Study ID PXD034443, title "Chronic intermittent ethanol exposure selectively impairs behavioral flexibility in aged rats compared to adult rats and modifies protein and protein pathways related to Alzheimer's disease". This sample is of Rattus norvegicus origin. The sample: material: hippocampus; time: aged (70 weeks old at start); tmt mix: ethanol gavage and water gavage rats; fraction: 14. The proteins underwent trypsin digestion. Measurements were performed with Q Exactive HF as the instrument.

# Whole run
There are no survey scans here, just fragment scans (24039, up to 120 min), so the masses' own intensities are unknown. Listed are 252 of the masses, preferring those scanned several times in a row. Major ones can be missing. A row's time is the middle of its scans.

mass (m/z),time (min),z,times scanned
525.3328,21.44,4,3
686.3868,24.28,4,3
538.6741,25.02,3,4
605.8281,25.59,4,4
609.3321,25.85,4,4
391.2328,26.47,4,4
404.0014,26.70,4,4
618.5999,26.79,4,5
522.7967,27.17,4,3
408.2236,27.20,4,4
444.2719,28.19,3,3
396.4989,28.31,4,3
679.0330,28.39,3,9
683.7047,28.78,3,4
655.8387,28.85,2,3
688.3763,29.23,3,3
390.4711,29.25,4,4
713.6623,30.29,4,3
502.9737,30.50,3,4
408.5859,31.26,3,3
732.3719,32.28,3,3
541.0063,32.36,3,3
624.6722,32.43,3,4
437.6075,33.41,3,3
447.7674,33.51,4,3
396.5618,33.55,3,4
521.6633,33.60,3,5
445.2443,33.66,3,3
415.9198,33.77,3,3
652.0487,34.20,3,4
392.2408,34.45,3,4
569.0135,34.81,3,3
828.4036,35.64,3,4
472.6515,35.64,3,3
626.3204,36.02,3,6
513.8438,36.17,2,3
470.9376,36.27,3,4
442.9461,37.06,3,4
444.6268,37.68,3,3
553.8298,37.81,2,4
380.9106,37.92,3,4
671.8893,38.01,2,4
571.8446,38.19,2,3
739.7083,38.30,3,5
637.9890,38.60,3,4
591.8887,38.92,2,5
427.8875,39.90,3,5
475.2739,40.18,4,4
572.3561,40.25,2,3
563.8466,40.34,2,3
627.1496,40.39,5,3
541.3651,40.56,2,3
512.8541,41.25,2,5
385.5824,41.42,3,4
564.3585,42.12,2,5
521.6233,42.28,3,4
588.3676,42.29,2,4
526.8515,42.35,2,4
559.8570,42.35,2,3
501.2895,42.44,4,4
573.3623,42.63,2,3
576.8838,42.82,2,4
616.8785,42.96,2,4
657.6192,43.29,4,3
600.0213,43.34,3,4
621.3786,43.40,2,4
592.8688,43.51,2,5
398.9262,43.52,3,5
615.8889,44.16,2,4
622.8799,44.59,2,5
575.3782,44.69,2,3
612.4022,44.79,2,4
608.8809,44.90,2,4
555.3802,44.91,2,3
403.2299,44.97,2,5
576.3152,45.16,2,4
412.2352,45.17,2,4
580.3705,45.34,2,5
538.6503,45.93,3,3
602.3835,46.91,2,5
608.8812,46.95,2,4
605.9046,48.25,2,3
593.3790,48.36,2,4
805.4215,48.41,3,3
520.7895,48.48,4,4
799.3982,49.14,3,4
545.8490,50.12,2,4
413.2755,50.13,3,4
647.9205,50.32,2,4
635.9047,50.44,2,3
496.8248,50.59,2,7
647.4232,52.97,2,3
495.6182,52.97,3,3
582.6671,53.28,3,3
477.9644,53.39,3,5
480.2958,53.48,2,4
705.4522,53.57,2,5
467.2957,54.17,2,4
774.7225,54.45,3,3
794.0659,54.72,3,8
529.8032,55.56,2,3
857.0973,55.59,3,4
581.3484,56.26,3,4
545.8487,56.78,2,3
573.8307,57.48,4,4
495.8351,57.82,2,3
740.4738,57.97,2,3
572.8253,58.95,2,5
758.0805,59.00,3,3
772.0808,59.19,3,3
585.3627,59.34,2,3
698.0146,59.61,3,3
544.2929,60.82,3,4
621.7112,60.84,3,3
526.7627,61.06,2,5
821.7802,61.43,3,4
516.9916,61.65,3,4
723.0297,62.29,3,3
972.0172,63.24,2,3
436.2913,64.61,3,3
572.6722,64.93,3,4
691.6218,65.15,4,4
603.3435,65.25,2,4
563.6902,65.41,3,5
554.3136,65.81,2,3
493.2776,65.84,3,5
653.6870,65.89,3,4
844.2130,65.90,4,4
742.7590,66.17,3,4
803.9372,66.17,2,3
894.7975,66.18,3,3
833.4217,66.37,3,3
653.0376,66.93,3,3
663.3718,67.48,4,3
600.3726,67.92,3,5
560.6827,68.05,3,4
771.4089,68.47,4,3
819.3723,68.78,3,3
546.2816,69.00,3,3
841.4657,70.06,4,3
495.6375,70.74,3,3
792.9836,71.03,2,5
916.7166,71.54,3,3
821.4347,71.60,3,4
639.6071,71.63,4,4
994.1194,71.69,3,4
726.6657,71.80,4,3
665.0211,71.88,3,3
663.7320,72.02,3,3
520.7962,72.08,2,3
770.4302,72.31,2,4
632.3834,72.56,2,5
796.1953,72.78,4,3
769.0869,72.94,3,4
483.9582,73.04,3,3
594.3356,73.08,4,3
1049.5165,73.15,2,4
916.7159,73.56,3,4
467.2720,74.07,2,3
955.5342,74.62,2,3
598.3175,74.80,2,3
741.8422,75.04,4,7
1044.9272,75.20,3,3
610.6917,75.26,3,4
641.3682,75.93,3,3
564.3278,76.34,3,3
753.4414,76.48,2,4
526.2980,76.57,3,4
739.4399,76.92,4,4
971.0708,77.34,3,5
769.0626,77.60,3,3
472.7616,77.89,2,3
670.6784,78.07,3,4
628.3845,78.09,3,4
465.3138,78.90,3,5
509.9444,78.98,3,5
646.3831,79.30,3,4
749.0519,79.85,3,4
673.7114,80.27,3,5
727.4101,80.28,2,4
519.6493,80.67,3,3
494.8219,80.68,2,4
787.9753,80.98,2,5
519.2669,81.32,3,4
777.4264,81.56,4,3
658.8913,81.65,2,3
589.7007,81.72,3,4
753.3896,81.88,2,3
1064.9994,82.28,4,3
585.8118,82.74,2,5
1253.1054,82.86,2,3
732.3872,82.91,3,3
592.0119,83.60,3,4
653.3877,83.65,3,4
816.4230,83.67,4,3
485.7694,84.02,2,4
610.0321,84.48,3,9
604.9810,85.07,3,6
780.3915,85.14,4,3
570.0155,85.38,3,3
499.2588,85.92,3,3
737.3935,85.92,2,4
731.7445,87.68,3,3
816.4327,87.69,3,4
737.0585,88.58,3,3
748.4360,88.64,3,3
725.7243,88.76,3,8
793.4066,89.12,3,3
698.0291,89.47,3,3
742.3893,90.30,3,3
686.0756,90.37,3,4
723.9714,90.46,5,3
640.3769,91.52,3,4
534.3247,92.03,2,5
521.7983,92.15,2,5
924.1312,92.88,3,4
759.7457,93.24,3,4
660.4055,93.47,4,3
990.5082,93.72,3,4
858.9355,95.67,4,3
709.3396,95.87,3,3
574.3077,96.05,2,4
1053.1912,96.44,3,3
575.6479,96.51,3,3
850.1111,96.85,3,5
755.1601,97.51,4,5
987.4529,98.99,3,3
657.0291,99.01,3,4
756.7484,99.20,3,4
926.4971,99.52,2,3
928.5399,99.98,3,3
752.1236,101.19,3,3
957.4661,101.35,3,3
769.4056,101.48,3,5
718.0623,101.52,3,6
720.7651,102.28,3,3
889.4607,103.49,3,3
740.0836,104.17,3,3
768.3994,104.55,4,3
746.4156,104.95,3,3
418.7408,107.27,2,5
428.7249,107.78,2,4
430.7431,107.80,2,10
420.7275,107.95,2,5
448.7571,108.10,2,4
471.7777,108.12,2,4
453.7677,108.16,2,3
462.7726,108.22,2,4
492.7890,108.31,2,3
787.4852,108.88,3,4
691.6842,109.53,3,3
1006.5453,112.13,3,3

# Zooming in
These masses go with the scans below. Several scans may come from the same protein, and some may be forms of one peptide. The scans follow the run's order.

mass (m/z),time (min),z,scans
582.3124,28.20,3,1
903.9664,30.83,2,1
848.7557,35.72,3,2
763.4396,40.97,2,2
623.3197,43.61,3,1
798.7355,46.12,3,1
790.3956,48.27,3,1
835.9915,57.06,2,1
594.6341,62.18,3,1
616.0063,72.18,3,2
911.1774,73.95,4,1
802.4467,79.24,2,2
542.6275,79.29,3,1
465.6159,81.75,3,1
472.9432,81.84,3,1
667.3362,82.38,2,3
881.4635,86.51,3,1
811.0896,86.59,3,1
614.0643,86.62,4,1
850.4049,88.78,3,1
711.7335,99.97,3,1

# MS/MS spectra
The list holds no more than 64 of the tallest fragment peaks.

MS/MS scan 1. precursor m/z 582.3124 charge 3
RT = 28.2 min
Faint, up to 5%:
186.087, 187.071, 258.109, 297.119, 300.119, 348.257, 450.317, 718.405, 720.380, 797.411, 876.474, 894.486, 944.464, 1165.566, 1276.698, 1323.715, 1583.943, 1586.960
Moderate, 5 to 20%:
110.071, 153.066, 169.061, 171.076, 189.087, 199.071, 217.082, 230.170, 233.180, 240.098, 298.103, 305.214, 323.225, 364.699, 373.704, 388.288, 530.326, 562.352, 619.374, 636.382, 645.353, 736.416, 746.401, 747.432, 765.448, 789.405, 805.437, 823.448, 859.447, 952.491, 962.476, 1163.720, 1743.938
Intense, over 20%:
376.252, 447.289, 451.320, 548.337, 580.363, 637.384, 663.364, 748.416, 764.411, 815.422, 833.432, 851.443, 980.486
Plausible peptides: {"[+304.2071]-AATDTSEQGEK[+304.2071]": 0.99}
From: EH domain binding protein 1 (Ehbp1, F1LVX2)
Labelled peaks:
ion	m/z
y1	451.320
y2	580.363
y3	637.384
y4	765.448
y5	894.486
b1	376.252
b2	447.289
b3	548.337
b4	663.364
b5	764.411
b6	851.443
b7	980.486
b9	1165.566
y2-H2O	562.352
y3-H2O	619.374
y4-H2O	747.432
y4-NH3	748.416
y5-H2O	876.474
b3-H2O	530.326
b4-H2O	645.353
b5-H2O	746.401
b6-H2O	833.432
b7-H2O	962.476
a1	348.257
a5	736.416
a6	823.448
a7	952.491
internal GE-H2O	169.061
internal TS-H2O	171.076
internal QG	186.087
internal GE	187.071
internal TS	189.087
internal TD-H2O	199.071
internal TD	217.082
internal EQ-H2O	240.098
internal EQ	258.109
cleaved tag	305.214

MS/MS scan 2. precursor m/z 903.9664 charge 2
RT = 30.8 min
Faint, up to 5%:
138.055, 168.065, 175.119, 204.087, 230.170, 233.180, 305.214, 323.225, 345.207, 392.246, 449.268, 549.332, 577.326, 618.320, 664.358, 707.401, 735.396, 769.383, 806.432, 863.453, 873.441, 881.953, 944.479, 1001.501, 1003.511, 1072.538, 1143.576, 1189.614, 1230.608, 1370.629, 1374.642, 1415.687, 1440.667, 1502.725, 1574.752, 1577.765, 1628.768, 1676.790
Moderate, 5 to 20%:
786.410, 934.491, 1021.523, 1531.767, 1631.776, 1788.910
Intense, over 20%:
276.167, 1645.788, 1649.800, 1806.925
Plausible peptides: {"[+304.2071]-SGQSAAGASPAGGIDTR": 0.99}
From: Filamin A (Flna, A0A8I5ZV49)
Labelled peaks:
ion	m/z
y1	175.119
y2	276.167
y6	618.320
y8	786.410
y9	873.441
y10	944.479
y11	1001.501
y12	1072.538
y13	1143.576
y14	1230.608
y16	1415.687
b1	392.246
b2	449.268
b3	577.326
b4	664.358
b5	735.396
b6	806.432
b7	863.453
b8	934.491
b9	1021.523
b11	1189.614
b15	1531.767
y8-NH3	769.383
b9-H2O	1003.511
a3	549.332
a5	707.401
precursor	1806.925
cleaved tag	305.214

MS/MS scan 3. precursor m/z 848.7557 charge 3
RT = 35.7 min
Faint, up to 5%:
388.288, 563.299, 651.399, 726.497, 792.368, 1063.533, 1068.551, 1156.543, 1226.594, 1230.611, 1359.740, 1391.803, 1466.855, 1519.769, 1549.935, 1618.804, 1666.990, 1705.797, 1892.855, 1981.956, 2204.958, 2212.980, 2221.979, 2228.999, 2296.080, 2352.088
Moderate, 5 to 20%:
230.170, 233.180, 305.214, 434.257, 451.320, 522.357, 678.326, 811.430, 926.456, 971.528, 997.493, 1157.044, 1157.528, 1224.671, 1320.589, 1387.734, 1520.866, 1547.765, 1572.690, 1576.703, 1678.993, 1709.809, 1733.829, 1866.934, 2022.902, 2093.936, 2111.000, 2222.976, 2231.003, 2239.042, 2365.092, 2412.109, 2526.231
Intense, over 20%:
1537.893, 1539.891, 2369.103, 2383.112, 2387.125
Plausible peptides: {"[+304.2071]-EEDNK[+304.2071]YC[+57.0215]ADC[+57.0215]EAK[+304.2071]": 0.99}
From: Small ArfGAP 1 (Smap1, A0ABK0L9X6)
Labelled peaks:
ion	m/z
y1	451.320
y2	522.357
y3	651.399
y4	811.430
y5	926.456
y6	997.493
y7	1157.528
y8	1320.589
y10	1866.934
y11	1981.956
y12	2111.000
b1	434.257
b2	563.299
b3	678.326
b4	792.368
b5	1224.671
b6	1387.734
b7	1547.765
b8	1618.804
b9	1733.829
b11	2022.902
b12	2093.936
a6	1359.740
a7	1519.769
cleaved tag	305.214

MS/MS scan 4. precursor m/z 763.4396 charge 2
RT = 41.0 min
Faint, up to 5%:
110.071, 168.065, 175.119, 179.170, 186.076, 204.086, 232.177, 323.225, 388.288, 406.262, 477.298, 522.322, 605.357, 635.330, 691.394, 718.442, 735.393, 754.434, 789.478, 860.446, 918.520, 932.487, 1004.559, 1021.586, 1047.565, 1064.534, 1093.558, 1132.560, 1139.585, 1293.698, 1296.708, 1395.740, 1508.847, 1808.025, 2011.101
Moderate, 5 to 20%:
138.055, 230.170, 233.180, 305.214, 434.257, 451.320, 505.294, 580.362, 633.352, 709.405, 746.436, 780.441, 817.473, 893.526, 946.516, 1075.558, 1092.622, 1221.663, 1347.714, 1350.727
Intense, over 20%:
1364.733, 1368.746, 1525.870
Plausible peptides: {"[+304.2071]-EAQLAEEK[+304.2071]": 0.99}
From: Bicaudal D homolog 2 (Drosophila) (Bicd2, Q496Z1)
Labelled peaks:
ion	m/z
y1	451.320
y2	580.362
y3	709.405
y4	780.441
y5	893.526
y6	1021.586
y7	1092.622
b1	434.257
b2	505.294
b3	633.352
b4	746.436
b5	817.473
b6	946.516
b7	1075.558
y3-H2O	691.394
y6-NH3	1004.559
a1	406.262
a2	477.298
a3	605.357
a4	718.442
a5	789.478
a6	918.520
a7	1047.565
precursor-H2O^2	754.434
precursor	1525.870
cleaved tag	305.214

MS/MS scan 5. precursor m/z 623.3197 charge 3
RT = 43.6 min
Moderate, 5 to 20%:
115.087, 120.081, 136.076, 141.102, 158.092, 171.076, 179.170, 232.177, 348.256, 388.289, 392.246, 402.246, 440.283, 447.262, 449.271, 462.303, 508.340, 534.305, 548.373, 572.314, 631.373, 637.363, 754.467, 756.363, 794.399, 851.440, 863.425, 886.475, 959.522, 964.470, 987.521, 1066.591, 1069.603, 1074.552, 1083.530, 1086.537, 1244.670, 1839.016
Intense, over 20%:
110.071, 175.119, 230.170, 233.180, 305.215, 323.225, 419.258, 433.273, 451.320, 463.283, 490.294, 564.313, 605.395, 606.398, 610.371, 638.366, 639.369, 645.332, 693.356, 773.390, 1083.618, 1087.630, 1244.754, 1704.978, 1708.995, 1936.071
Plausible peptides: {"[+304.2071]-QMETSTLQNEVQR": 0.99}
From: Thyroid hormone receptor interactor 11 (Trip11, A0A8I5ZKA2)
Labelled peaks:
ion	m/z
y1	175.119
y3	402.246
y5	645.332
y6	773.390
y7	886.475
y8	987.521
y9	1074.552
b1	433.273
b2	564.313
b3	693.356
b4	794.399
y1-NH3	158.092
y6-NH3	756.363
b5-H2O	863.425
b6-H2O	964.470
cleaved tag	305.215

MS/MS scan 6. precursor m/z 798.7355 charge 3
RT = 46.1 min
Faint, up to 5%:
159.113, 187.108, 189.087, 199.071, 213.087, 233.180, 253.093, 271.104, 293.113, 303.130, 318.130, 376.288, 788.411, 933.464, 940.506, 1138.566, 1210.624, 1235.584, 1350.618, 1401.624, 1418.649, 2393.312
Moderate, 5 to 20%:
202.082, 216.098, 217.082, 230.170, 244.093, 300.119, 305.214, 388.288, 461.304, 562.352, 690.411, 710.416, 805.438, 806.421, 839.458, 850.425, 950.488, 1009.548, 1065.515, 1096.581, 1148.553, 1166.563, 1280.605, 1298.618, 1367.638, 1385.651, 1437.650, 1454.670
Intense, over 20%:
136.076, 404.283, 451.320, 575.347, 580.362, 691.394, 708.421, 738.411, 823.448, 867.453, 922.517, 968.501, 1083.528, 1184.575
Plausible peptides: {"[+304.2071]-VGNYETDTNSSVDQEK[+304.2071]": 0.99}
From: EH domain binding protein 1 (Ehbp1, F1LVX2)
Labelled peaks:
ion	m/z
y1	451.320
y2	580.362
y3	708.421
y4	823.448
y5	922.517
y6	1009.548
y7	1096.581
y8	1210.624
b1	404.283
b2	461.304
b3	575.347
b4	738.411
b5	867.453
b6	968.501
b7	1083.528
b8	1184.575
b9	1298.618
b10	1385.651
y2-H2O	562.352
y3-H2O	690.411
y3-NH3	691.394
y4-H2O	805.438
y4-NH3	806.421
b5-NH3	850.425
b6-H2O	950.488
b7-H2O	1065.515
b8-H2O	1166.563
b9-H2O	1280.605
b10-H2O	1367.638
b11-H2O	1454.670
a1	376.288
a4	710.416
a5	839.458
a6	940.506
internal SV-CO	159.113
internal SV	187.108
internal TD-CO	189.087
internal TD-H2O	199.071
internal NS	202.082
internal TN	216.098
internal TD	217.082
internal DQ	244.093
internal YE	293.113
internal TDT-H2O	300.119
internal TNS	303.130
internal TDT	318.130
imm Y	136.076
cleaved tag	305.214

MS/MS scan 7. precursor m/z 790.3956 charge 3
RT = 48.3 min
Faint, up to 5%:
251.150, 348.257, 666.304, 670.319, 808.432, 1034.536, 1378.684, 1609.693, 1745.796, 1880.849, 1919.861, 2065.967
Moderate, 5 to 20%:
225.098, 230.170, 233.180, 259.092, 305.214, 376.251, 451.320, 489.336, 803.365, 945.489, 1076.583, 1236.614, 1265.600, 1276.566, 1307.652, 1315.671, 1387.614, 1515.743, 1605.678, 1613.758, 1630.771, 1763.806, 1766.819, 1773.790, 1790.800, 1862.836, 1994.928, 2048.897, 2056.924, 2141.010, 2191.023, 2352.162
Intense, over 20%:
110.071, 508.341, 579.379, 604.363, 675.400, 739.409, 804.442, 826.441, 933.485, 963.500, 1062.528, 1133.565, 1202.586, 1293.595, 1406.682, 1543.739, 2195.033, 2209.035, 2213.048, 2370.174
Plausible peptides: {"[+304.2071]-ALDAEEEAC[+57.0215]LHSC[+57.0215]AGK[+304.2071]": 0.99}
From: Mitochondrial import inner membrane translocase subunit Tim10 B (Timm10b, Q9R1B1)
Labelled peaks:
ion	m/z
y1	451.320
y2	508.341
y3	579.379
y4	739.409
y5	826.441
y6	963.500
y7	1076.583
y8	1236.614
y9	1307.652
y14	1880.849
b1	376.251
b2	489.336
b3	604.363
b4	675.400
b5	804.442
b6	933.485
b7	1062.528
b8	1133.565
b9	1293.595
b10	1406.682
b11	1543.739
b12	1630.771
b13	1790.800
y5-H2O	808.432
y6-H2O	945.489
y14-H2O	1862.836
a1	348.257
a7	1034.536
a9	1265.600
a10	1378.684
a11	1515.743
internal HS	225.098
internal LH	251.150
internal EE	259.092
imm H	110.071
cleaved tag	305.214

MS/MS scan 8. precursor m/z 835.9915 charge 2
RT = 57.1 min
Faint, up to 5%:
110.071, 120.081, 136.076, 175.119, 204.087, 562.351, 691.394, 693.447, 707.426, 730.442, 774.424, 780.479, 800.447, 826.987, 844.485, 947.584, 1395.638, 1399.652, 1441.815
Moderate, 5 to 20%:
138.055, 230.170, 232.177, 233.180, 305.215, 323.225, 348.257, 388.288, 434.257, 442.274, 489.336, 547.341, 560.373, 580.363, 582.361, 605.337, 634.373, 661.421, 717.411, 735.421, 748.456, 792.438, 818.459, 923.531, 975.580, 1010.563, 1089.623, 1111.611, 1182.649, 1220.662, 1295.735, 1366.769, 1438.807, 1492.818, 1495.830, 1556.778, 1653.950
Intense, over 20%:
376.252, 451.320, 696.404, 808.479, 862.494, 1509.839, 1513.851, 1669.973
Plausible peptides: {"[+304.2071]-ALATSNINMK[+304.2071]": 0.99}
From: EH domain binding protein 1 (Ehbp1, F1LVX2)
Labelled peaks:
ion	m/z
y1	451.320
y2	582.361
y3	696.404
y5	923.531
y6	1010.563
y7	1111.611
y8	1182.649
y9	1295.735
b1	376.252
b2	489.336
b3	560.373
b4	661.421
b5	748.456
b6	862.494
b7	975.580
b8	1089.623
b9	1220.662
b5-H2O	730.442
b6-H2O	844.485
a1	348.257
a7	947.584
precursor-H2O^2	826.987
cleaved tag	305.215

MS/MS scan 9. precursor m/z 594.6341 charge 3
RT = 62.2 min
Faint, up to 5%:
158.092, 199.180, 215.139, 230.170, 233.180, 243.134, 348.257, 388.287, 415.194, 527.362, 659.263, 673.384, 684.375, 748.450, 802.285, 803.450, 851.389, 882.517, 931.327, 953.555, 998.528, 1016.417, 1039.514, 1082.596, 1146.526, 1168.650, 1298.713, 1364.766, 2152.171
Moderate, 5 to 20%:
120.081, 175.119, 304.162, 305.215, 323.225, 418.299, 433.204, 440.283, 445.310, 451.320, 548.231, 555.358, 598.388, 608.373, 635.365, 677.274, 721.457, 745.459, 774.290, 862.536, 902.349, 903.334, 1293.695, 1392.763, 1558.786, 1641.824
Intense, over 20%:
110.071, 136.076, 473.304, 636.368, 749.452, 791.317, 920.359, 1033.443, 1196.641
Plausible peptides: {"[+304.2071]-PAYLLENEDEER": 0.99}
From: FAD synthase (rCG_62600, A6J6F7)
Labelled peaks:
ion	m/z
y1	175.119
y2	304.162
y3	433.204
y4	548.231
y5	677.274
y6	791.317
y7	920.359
y8	1033.443
y9	1146.526
b2	473.304
b3	636.368
b4	749.452
b5	862.536
y1-NH3	158.092
y3-H2O	415.194
y5-H2O	659.263
y6-NH3	774.290
y7-H2O	902.349
y7-NH3	903.334
y8-NH3	1016.417
a2	445.310
a3	608.373
a4	721.457
internal LE-CO	215.139
internal LE	243.134
imm Y	136.076
cleaved tag	305.215

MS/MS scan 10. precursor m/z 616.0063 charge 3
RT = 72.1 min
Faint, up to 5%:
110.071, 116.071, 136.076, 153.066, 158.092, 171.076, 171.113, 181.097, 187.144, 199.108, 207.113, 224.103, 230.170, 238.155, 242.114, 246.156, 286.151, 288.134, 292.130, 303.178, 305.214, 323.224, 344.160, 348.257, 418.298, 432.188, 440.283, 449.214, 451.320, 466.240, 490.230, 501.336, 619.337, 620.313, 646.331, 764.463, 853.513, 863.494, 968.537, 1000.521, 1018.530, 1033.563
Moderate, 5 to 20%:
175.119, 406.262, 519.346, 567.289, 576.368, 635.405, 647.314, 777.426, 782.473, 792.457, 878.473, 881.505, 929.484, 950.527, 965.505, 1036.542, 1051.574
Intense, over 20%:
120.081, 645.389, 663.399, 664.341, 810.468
Plausible peptides: {"[+304.2071]-TIGSFASTLPTYQR": 0.99}
From: EFR3 homolog B (Efr3b, A0A8I5ZM57)
Labelled peaks:
ion	m/z
y1	175.119
y2	303.178
y3	466.240
y4	567.289
y5	664.341
y6	777.426
y7	878.473
y8	965.505
y9	1036.542
b1	406.262
b2	519.346
b3	576.368
b4	663.399
b5	810.468
b6	881.505
b7	968.537
y1-NH3	158.092
y2-NH3	286.151
y3-NH3	449.214
y5-H2O	646.331
y5-NH3	647.314
y9-H2O	1018.530
b2-H2O	501.336
b4-H2O	645.389
b5-H2O	792.457
b6-H2O	863.494
b7-H2O	950.527
b8-H2O	1051.574
a4	635.405
a5	782.473
a6	853.513
internal IG	171.113
internal PT-H2O	181.097
internal PT	199.108
internal YQ	292.130
internal PTYQ	490.230
imm F	120.081
imm Y	136.076
cleaved tag	305.214

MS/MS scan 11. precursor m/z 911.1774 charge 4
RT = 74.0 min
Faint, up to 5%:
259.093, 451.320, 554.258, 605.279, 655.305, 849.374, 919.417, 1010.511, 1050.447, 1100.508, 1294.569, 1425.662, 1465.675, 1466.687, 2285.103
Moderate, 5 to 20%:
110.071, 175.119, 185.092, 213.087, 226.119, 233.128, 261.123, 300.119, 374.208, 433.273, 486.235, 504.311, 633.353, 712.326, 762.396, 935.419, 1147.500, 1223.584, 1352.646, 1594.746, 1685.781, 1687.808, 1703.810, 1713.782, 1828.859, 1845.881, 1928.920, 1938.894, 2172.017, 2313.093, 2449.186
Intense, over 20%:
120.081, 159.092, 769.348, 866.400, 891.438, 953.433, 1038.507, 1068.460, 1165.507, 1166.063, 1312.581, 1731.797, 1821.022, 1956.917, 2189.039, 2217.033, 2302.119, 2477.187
Plausible peptides: {"[+304.2071]-QAEEEFWQNQHPQPYIFPDSPGGTSYER": 0.99}
From: NADH dehydrogenase [ubiquinone] 1 beta subcomplex subunit 9 (Ndufb9, B5DER0)
Labelled peaks:
ion	m/z
y1	175.119
y4	554.258
y5	655.305
y6	712.326
y7	769.348
y8	866.400
y9	953.433
y10	1068.460
y11	1165.507
y12	1312.581
y13	1425.662
y15	1685.781
b1	433.273
b2	504.311
b3	633.353
b4	762.396
b5	891.438
b6	1038.507
b8	1352.646
b9	1466.687
b10	1594.746
b11	1731.797
b12	1828.859
b13	1956.917
b15	2217.033
b17	2477.187
y8-NH3	849.374
y9-H2O	935.419
y10-H2O	1050.447
y11-H2O	1147.500
y12-H2O	1294.569
b11-H2O	1713.782
b13-H2O	1938.894
b15-NH3^2	1100.508
b16-NH3	2313.093
a6	1010.511
a11	1703.810
a13	1928.920
a15	2189.039
a17	2449.186
internal SP	185.092
internal PD	213.087
internal PQ	226.119
internal PY-CO	233.128
internal EE	259.093
internal PY	261.123
internal PDS	300.119
internal PYI	374.208
internal PQPY	486.235
imm H	110.071
imm F	120.081
imm W	159.092

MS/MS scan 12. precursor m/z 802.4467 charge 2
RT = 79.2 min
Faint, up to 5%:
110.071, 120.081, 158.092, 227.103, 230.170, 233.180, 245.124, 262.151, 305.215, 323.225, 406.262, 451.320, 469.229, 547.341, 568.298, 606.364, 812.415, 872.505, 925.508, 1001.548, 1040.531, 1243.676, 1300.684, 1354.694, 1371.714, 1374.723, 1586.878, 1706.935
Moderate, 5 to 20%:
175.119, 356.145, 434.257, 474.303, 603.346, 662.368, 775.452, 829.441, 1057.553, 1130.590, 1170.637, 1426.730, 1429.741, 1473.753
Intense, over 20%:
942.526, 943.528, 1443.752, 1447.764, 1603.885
Plausible peptides: {"[+304.2071]-ELDLPEELVSR": 0.99}
From: GMP synthase [glutamine-hydrolyzing] (Gmps, Q4V7C6)
Labelled peaks:
ion	m/z
y1	175.119
y2	262.151
y4	474.303
y5	603.346
y7	829.441
y8	942.526
y9	1057.553
y10	1170.637
b1	434.257
b2	547.341
b3	662.368
b4	775.452
b5	872.505
b6	1001.548
b7	1130.590
b8	1243.676
y1-NH3	158.092
y2-NH3	245.124
y7-NH3	812.415
y8-NH3	925.508
y9-NH3	1040.531
a1	406.262
precursor	1603.885
internal PEE	356.145
internal LPEE	469.229
internal PEELV	568.298
cleaved tag	305.215
y8 iso1	943.528

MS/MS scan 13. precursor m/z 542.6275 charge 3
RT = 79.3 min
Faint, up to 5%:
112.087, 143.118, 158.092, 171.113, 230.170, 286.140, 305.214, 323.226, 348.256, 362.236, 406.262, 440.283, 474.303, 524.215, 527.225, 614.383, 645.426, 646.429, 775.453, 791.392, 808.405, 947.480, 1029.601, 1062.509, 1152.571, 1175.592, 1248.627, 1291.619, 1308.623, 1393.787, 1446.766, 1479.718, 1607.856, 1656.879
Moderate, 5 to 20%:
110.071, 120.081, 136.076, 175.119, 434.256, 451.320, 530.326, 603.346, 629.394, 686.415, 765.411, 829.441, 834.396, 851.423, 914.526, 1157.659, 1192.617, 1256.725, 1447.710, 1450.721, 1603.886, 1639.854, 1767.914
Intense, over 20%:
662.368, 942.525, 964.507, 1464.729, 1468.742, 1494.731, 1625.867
Compared with scan 12, the neutral mass is about 21.98 Da heavier. The peaks in common include that scan's b1, b3, b4, y1, y4 and y5. Shifted by that mass: that scan's b7 to 1152.571, y7 to 851.423, y8 to 964.507, y10 to 1192.617.
Plausible peptides: {"[+304.2071]-ELDLPEELVSR with a sodium ion in place of a proton (+21.982 Da) (unlocalised)": 0.90}
From: GMP synthase [glutamine-hydrolyzing] (Gmps, Q4V7C6)
Labelled peaks:
ion	m/z
y1	175.119
y4	474.303
y5	603.346
y7	851.423
y8	964.507
y10	1192.617
b1	434.256
b3	662.368
b4	775.453
b7	1152.571
y1-NH3	158.092
y7-NH3	834.396
y8-NH3	947.480
y9-NH3	1062.509
y10-NH3	1175.592
a1	406.262
precursor	1625.867
imm R-NH3	112.087
cleaved tag	305.214

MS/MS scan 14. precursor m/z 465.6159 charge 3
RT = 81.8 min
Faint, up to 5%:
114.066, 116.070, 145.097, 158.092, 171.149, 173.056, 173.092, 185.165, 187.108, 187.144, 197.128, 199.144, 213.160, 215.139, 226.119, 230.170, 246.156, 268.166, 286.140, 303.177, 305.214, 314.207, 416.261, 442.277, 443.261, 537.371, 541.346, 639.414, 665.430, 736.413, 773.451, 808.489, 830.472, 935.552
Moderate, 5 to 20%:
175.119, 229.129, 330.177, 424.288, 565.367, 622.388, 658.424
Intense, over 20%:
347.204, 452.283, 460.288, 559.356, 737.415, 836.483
Plausible peptides: {"[+304.2071]-FLGDVVLTAR": 0.99}
From: Carbonyl reductase [NADPH] 1 (Cbr1, P47727)
Labelled peaks:
ion	m/z
y1	175.119
y2	246.156
y3	347.204
y4	460.288
y5	559.356
y6	658.424
y7	773.451
y8	830.472
b1	452.283
b2	565.367
b3	622.388
b4	737.415
b5	836.483
b6	935.552
y1-NH3	158.092
y2-NH3	229.129
y3-NH3	330.177
y4-H2O	442.277
y4-NH3	443.261
y5-H2O	541.346
a1	424.288
a2	537.371
a5	808.489
internal TA-CO	145.097
internal VV-CO	171.149
internal GD	173.056
internal TA	173.092
internal VL-CO	185.165
internal LT-CO	187.144
internal LT-H2O	197.128
internal VV	199.144
internal VL	213.160
internal LT	215.139
internal LGD	286.140
internal VLT	314.207
cleaved tag	305.214

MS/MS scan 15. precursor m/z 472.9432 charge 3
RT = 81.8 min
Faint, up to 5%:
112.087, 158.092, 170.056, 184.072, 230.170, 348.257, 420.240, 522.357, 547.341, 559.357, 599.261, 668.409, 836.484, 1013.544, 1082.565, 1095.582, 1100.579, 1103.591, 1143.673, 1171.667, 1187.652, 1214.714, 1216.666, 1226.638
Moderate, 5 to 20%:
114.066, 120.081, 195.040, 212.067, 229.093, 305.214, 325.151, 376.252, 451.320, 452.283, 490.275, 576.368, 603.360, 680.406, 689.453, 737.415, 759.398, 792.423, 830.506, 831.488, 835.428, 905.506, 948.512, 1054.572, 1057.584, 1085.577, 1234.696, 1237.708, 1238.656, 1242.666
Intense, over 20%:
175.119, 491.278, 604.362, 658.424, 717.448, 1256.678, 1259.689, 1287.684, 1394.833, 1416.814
Plausible peptides: {"[+304.2071]-FLGDVVLTAR plus a sodium ion in place of a proton (+21.982 Da), site not determined": 0.40}
From: Carbonyl reductase [NADPH] 1 (Cbr1, P47727), if the peptide is right
Labelled peaks:
ion	m/z
y1	175.119
y5	559.357
y6	658.424
b1	452.283
b4	759.398
b8	1171.667
y1-NH3	158.092
y8-NH3	835.428
y9-NH3	948.512
a8	1143.673
precursor	1416.814
imm R-NH3	112.087
imm F	120.081
cleaved tag	305.214

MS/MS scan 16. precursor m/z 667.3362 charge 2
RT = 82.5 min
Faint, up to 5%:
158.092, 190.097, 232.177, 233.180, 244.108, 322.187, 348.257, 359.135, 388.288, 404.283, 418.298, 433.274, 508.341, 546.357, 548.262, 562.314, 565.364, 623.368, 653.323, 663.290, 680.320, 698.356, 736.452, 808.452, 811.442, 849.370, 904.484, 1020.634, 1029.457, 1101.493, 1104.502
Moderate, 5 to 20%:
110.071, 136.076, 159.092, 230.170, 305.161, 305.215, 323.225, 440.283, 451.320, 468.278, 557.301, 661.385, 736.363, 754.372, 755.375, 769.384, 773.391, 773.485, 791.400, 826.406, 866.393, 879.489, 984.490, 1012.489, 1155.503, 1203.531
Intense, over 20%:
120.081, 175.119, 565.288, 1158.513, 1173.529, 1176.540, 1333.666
Plausible peptides: {"[+304.2071]-YWDGWFR": 0.99}
From: Protein phosphatase methylesterase 1 (Ppme1, Q4FZT2)
Labelled peaks:
ion	m/z
y1	175.119
y2	322.187
y4	565.288
y5	680.320
y6	866.393
b1	468.278
b3	769.384
b4	826.406
b5	1012.489
y1-NH3	158.092
y2-NH3	305.161
y4-NH3	548.262
y5-NH3	663.290
y6-NH3	849.370
a1	440.283
a5	984.490
precursor	1333.666
internal WDG	359.135
imm F	120.081
imm Y	136.076
imm W	159.092
cleaved tag	305.215

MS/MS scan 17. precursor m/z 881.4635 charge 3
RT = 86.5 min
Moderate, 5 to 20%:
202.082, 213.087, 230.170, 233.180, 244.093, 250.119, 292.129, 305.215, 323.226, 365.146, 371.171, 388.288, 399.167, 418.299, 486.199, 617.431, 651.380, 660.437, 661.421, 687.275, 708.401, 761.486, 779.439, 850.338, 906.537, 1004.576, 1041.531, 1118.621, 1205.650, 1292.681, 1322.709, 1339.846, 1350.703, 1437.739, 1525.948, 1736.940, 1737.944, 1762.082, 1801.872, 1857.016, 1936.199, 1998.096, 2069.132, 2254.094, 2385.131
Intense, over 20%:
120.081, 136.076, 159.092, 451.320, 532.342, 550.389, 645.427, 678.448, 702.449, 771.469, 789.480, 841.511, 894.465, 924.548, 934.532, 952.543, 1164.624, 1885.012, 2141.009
Plausible peptides: {"[+304.2071]-LNLGSYPDWSSNYYQVK[+304.2071]": 0.99}
From: FAD synthase (rCG_62600, A6J6F7)
Labelled peaks:
ion	m/z
y1	451.320
y2	550.389
y3	678.448
y4	841.511
y5	1004.576
y6	1118.621
y7	1205.650
y8	1292.681
b1	418.299
b2	532.342
b3	645.427
b4	702.449
b5	789.480
b6	952.543
b8	1164.624
b9	1350.703
b10	1437.739
b13	1801.872
y3-H2O	660.437
y3-NH3	661.421
b5-H2O	771.469
b6-H2O	934.532
a3	617.431
a5	761.486
a6	924.548
a9	1322.709
internal SN	202.082
internal PD	213.087
internal YQ	292.129
internal SNY	365.146
internal PDW	399.167
internal PDWS	486.199
internal PDWSSN	687.275
imm Y	136.076
imm W	159.092
cleaved tag	305.215

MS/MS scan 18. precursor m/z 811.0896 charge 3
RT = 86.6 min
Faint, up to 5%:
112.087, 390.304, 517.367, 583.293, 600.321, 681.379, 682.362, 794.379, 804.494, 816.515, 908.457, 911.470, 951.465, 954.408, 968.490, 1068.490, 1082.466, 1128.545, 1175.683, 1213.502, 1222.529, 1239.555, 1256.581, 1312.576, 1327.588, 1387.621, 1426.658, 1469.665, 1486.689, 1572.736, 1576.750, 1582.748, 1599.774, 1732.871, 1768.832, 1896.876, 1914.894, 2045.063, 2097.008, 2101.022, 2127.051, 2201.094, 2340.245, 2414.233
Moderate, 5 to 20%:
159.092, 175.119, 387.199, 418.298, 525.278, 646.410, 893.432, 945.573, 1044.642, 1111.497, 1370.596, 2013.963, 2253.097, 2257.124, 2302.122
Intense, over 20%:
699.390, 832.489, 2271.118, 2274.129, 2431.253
Plausible peptides: {"[+304.2071]-LVEWIVMQC[+57.0215]GPDVGRPDR": 0.99}
From: Transgelin (Tagln, P31232)
Labelled peaks:
ion	m/z
y1	175.119
y3	387.199
y5	600.321
y6	699.390
y8	911.470
y9	968.490
y11	1256.581
y12	1387.621
y13	1486.689
y14	1599.774
y15^2	893.432
y16	1914.894
y17	2013.963
b1	418.298
b2	517.367
b3	646.410
b4	832.489
b5	945.573
b6	1044.642
b7	1175.683
b12	1732.871
b15	2045.063
b17	2257.124
y5-NH3	583.293
y6-H2O	681.379
y6-NH3	682.362
y9-NH3	951.465
y10-NH3	1111.497
y11-NH3	1239.555
y12-NH3	1370.596
y13-NH3	1469.665
y14-NH3	1582.748
y15-NH3	1768.832
y16-H2O	1896.876
a1	390.304
a4	804.494
precursor	2431.253
internal PDVGR	525.278
imm R-NH3	112.087
imm W	159.092

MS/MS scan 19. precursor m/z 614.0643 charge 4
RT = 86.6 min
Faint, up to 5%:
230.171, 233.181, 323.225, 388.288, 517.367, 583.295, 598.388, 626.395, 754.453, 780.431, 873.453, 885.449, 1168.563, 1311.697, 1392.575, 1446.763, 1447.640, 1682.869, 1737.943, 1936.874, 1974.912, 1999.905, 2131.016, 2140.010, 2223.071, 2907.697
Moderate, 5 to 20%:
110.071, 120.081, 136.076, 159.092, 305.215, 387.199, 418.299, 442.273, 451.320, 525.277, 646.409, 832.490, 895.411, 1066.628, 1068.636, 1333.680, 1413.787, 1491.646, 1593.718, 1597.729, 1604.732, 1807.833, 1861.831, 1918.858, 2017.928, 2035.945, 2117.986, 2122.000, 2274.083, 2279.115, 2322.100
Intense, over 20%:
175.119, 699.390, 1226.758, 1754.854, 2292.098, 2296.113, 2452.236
Plausible peptides: {"[+304.2071]-LVEWIVMQC[+57.0215]GPDVGRPDR plus a sodium ion in place of a proton (+21.982 Da), site not determined": 0.40}
From: Transgelin (Tagln, P31232), if the peptide is right
Labelled peaks:
ion	m/z
y1	175.119
y3	387.199
y6	699.390
y15	1807.833
y16	1936.874
y17	2035.945
b1	418.299
b2	517.367
b3	646.409
b4	832.490
b12	1754.854
b17	2279.115
y5-NH3	583.295
y12-NH3	1392.575
y13-NH3	1491.646
y14-NH3	1604.732
y15-H2O^2	895.411
y16-H2O	1918.858
y17-H2O	2017.928
imm W	159.092
cleaved tag	305.215

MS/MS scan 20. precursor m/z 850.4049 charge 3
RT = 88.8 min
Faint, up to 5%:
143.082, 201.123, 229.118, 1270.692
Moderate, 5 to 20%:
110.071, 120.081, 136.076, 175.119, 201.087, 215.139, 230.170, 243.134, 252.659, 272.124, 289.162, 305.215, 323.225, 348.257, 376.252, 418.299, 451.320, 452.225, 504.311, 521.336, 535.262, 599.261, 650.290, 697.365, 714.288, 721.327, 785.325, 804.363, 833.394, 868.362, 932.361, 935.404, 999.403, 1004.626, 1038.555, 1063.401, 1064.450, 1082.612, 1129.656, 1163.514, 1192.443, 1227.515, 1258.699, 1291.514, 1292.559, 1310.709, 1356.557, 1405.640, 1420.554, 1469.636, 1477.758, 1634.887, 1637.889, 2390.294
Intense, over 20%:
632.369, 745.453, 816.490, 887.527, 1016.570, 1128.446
Plausible peptides: {"[+304.2071]-AQQLAAELEVEMM[+15.9949]ADM[+15.9949]YNR": 0.95}
From: Mitochondrial import inner membrane translocase subunit Tim10 (Timm10, P62074)
Labelled peaks:
ion	m/z
y1	175.119
y2	289.162
y3	452.225
y4	599.261
y5	714.288
y6	785.325
y7	932.361
y8	1063.401
y9	1192.443
y10	1291.514
y11	1420.554
b1	376.252
b2	504.311
b3	632.369
b4	745.453
b5	816.490
b6	887.527
b7	1016.570
b8	1129.656
b9	1258.699
y4-CH4SO	535.262
y5-CH4SO	650.290
y6-CH4SO	721.327
y7-CH4SO	868.362
y8-CH4SO	999.403
y9-CH4SO	1128.446
y10-CH4SO	1227.515
y11-CH4SO	1356.557
y12-CH4SO	1469.636
a1	348.257
internal AA	143.082
internal AE	201.087
internal EV-CO	201.123
internal EL-CO	215.139
internal EV	229.118
internal EL	243.134
internal AAE	272.124
imm Y	136.076
cleaved tag	305.215

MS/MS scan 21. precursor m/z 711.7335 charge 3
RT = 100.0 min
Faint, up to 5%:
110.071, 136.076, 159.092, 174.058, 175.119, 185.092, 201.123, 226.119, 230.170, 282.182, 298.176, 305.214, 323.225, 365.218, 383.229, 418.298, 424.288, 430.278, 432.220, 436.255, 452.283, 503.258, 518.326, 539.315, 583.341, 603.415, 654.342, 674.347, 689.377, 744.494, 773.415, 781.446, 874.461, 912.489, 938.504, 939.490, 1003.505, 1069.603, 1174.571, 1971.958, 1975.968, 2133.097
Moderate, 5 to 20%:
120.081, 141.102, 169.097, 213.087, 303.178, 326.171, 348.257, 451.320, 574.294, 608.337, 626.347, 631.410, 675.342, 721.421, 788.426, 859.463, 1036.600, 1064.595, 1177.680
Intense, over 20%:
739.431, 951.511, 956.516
Plausible peptides: {"[+304.2071]-FSSLPDLIPALTAAEQR": 0.99}
From: Protein phosphatase 4, regulatory subunit 4 (Ppp4r4, A0A8I6ADF5)
Labelled peaks:
ion	m/z
y1	175.119
y2	303.178
y3	432.220
y4	503.258
y5	574.294
y6	675.342
y7	788.426
y8	859.463
y9	956.516
y10	1069.603
b1	452.283
b2	539.315
b3	626.347
b4	739.431
b6	951.511
b7	1064.595
b8	1177.680
y9-H2O	938.504
y9-NH3	939.490
y13-NH3^2	689.377
b3-H2O	608.337
b4-H2O	721.421
a1	424.288
a7	1036.600
internal PA-CO	141.102
internal PA	169.097
internal PD-CO	185.092
internal SL	201.123
internal PD	213.087
internal IPA	282.182
internal SLP	298.176
internal LPD	326.171
internal PALT	383.229
imm F	120.081
cleaved tag	305.214

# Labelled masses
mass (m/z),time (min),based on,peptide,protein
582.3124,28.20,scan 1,[+304.2071]-AATDTSEQGEK[+304.2071],Ehbp1
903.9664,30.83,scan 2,[+304.2071]-SGQSAAGASPAGGIDTR,Flna
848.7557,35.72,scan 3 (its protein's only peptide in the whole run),[+304.2071]-EEDNK[+304.2071]YC[+57.0215]ADC[+57.0215]EAK[+304.2071],Smap1 (rests on one peptide)
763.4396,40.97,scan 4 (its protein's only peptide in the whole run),[+304.2071]-EAQLAEEK[+304.2071],Bicd2 (rests on one peptide)
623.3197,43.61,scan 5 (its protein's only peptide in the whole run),[+304.2071]-QMETSTLQNEVQR,Trip11 (rests on one peptide)
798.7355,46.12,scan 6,[+304.2071]-VGNYETDTNSSVDQEK[+304.2071],Ehbp1
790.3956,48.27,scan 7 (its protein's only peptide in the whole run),[+304.2071]-ALDAEEEAC[+57.0215]LHSC[+57.0215]AGK[+304.2071],Timm10b (rests on one peptide)
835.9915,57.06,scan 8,[+304.2071]-ALATSNINMK[+304.2071],Ehbp1
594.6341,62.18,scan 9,[+304.2071]-PAYLLENEDEER,FAD synthase (A6J6F7)
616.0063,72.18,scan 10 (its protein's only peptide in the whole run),[+304.2071]-TIGSFASTLPTYQR,Efr3b (rests on one peptide)
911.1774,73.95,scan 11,[+304.2071]-QAEEEFWQNQHPQPYIFPDSPGGTSYER,Ndufb9
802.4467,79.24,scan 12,[+304.2071]-ELDLPEELVSR,Gmps
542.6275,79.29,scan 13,[+304.2071]-ELDLPEELVSR with a sodium ion in place of a proton (+21.982 Da); the site is not settled,Gmps
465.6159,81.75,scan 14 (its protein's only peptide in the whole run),[+304.2071]-FLGDVVLTAR,Cbr1 (rests on one peptide)
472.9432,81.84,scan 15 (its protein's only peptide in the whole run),[+304.2071]-FLGDVVLTAR with a sodium ion in place of a proton (+21.982 Da) (unlocalised) (only a guess),"Cbr1, if the peptide is right (rests on one peptide)"
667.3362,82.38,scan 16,[+304.2071]-YWDGWFR,Ppme1
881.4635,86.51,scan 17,[+304.2071]-LNLGSYPDWSSNYYQVK[+304.2071],FAD synthase (A6J6F7)
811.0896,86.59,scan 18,[+304.2071]-LVEWIVMQC[+57.0215]GPDVGRPDR,Tagln
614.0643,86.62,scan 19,"[+304.2071]-LVEWIVMQC[+57.0215]GPDVGRPDR, carrying a sodium ion in place of a proton (+21.982 Da) at an undetermined site (only a guess)","Tagln, if the peptide is right"
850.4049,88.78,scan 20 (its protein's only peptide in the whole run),[+304.2071]-AQQLAAELEVEMM[+15.9949]ADM[+15.9949]YNR,Timm10 (rests on one peptide)
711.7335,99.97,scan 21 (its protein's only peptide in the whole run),[+304.2071]-FSSLPDLIPALTAAEQR,Ppp4r4 (rests on one peptide)

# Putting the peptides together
- Scans 1, 6 and 8: 3 peptides of EH domain binding protein 1 (Ehbp1, F1LVX2). These scans cover residues 113-122, 573-588 and 971-981 of its 1227 residues.
- Scans 9 and 17: 2 peptides of FAD synthase (rCG_62600, A6J6F7). These scans cover residues 211-227 and 475-486 of its 552 residues.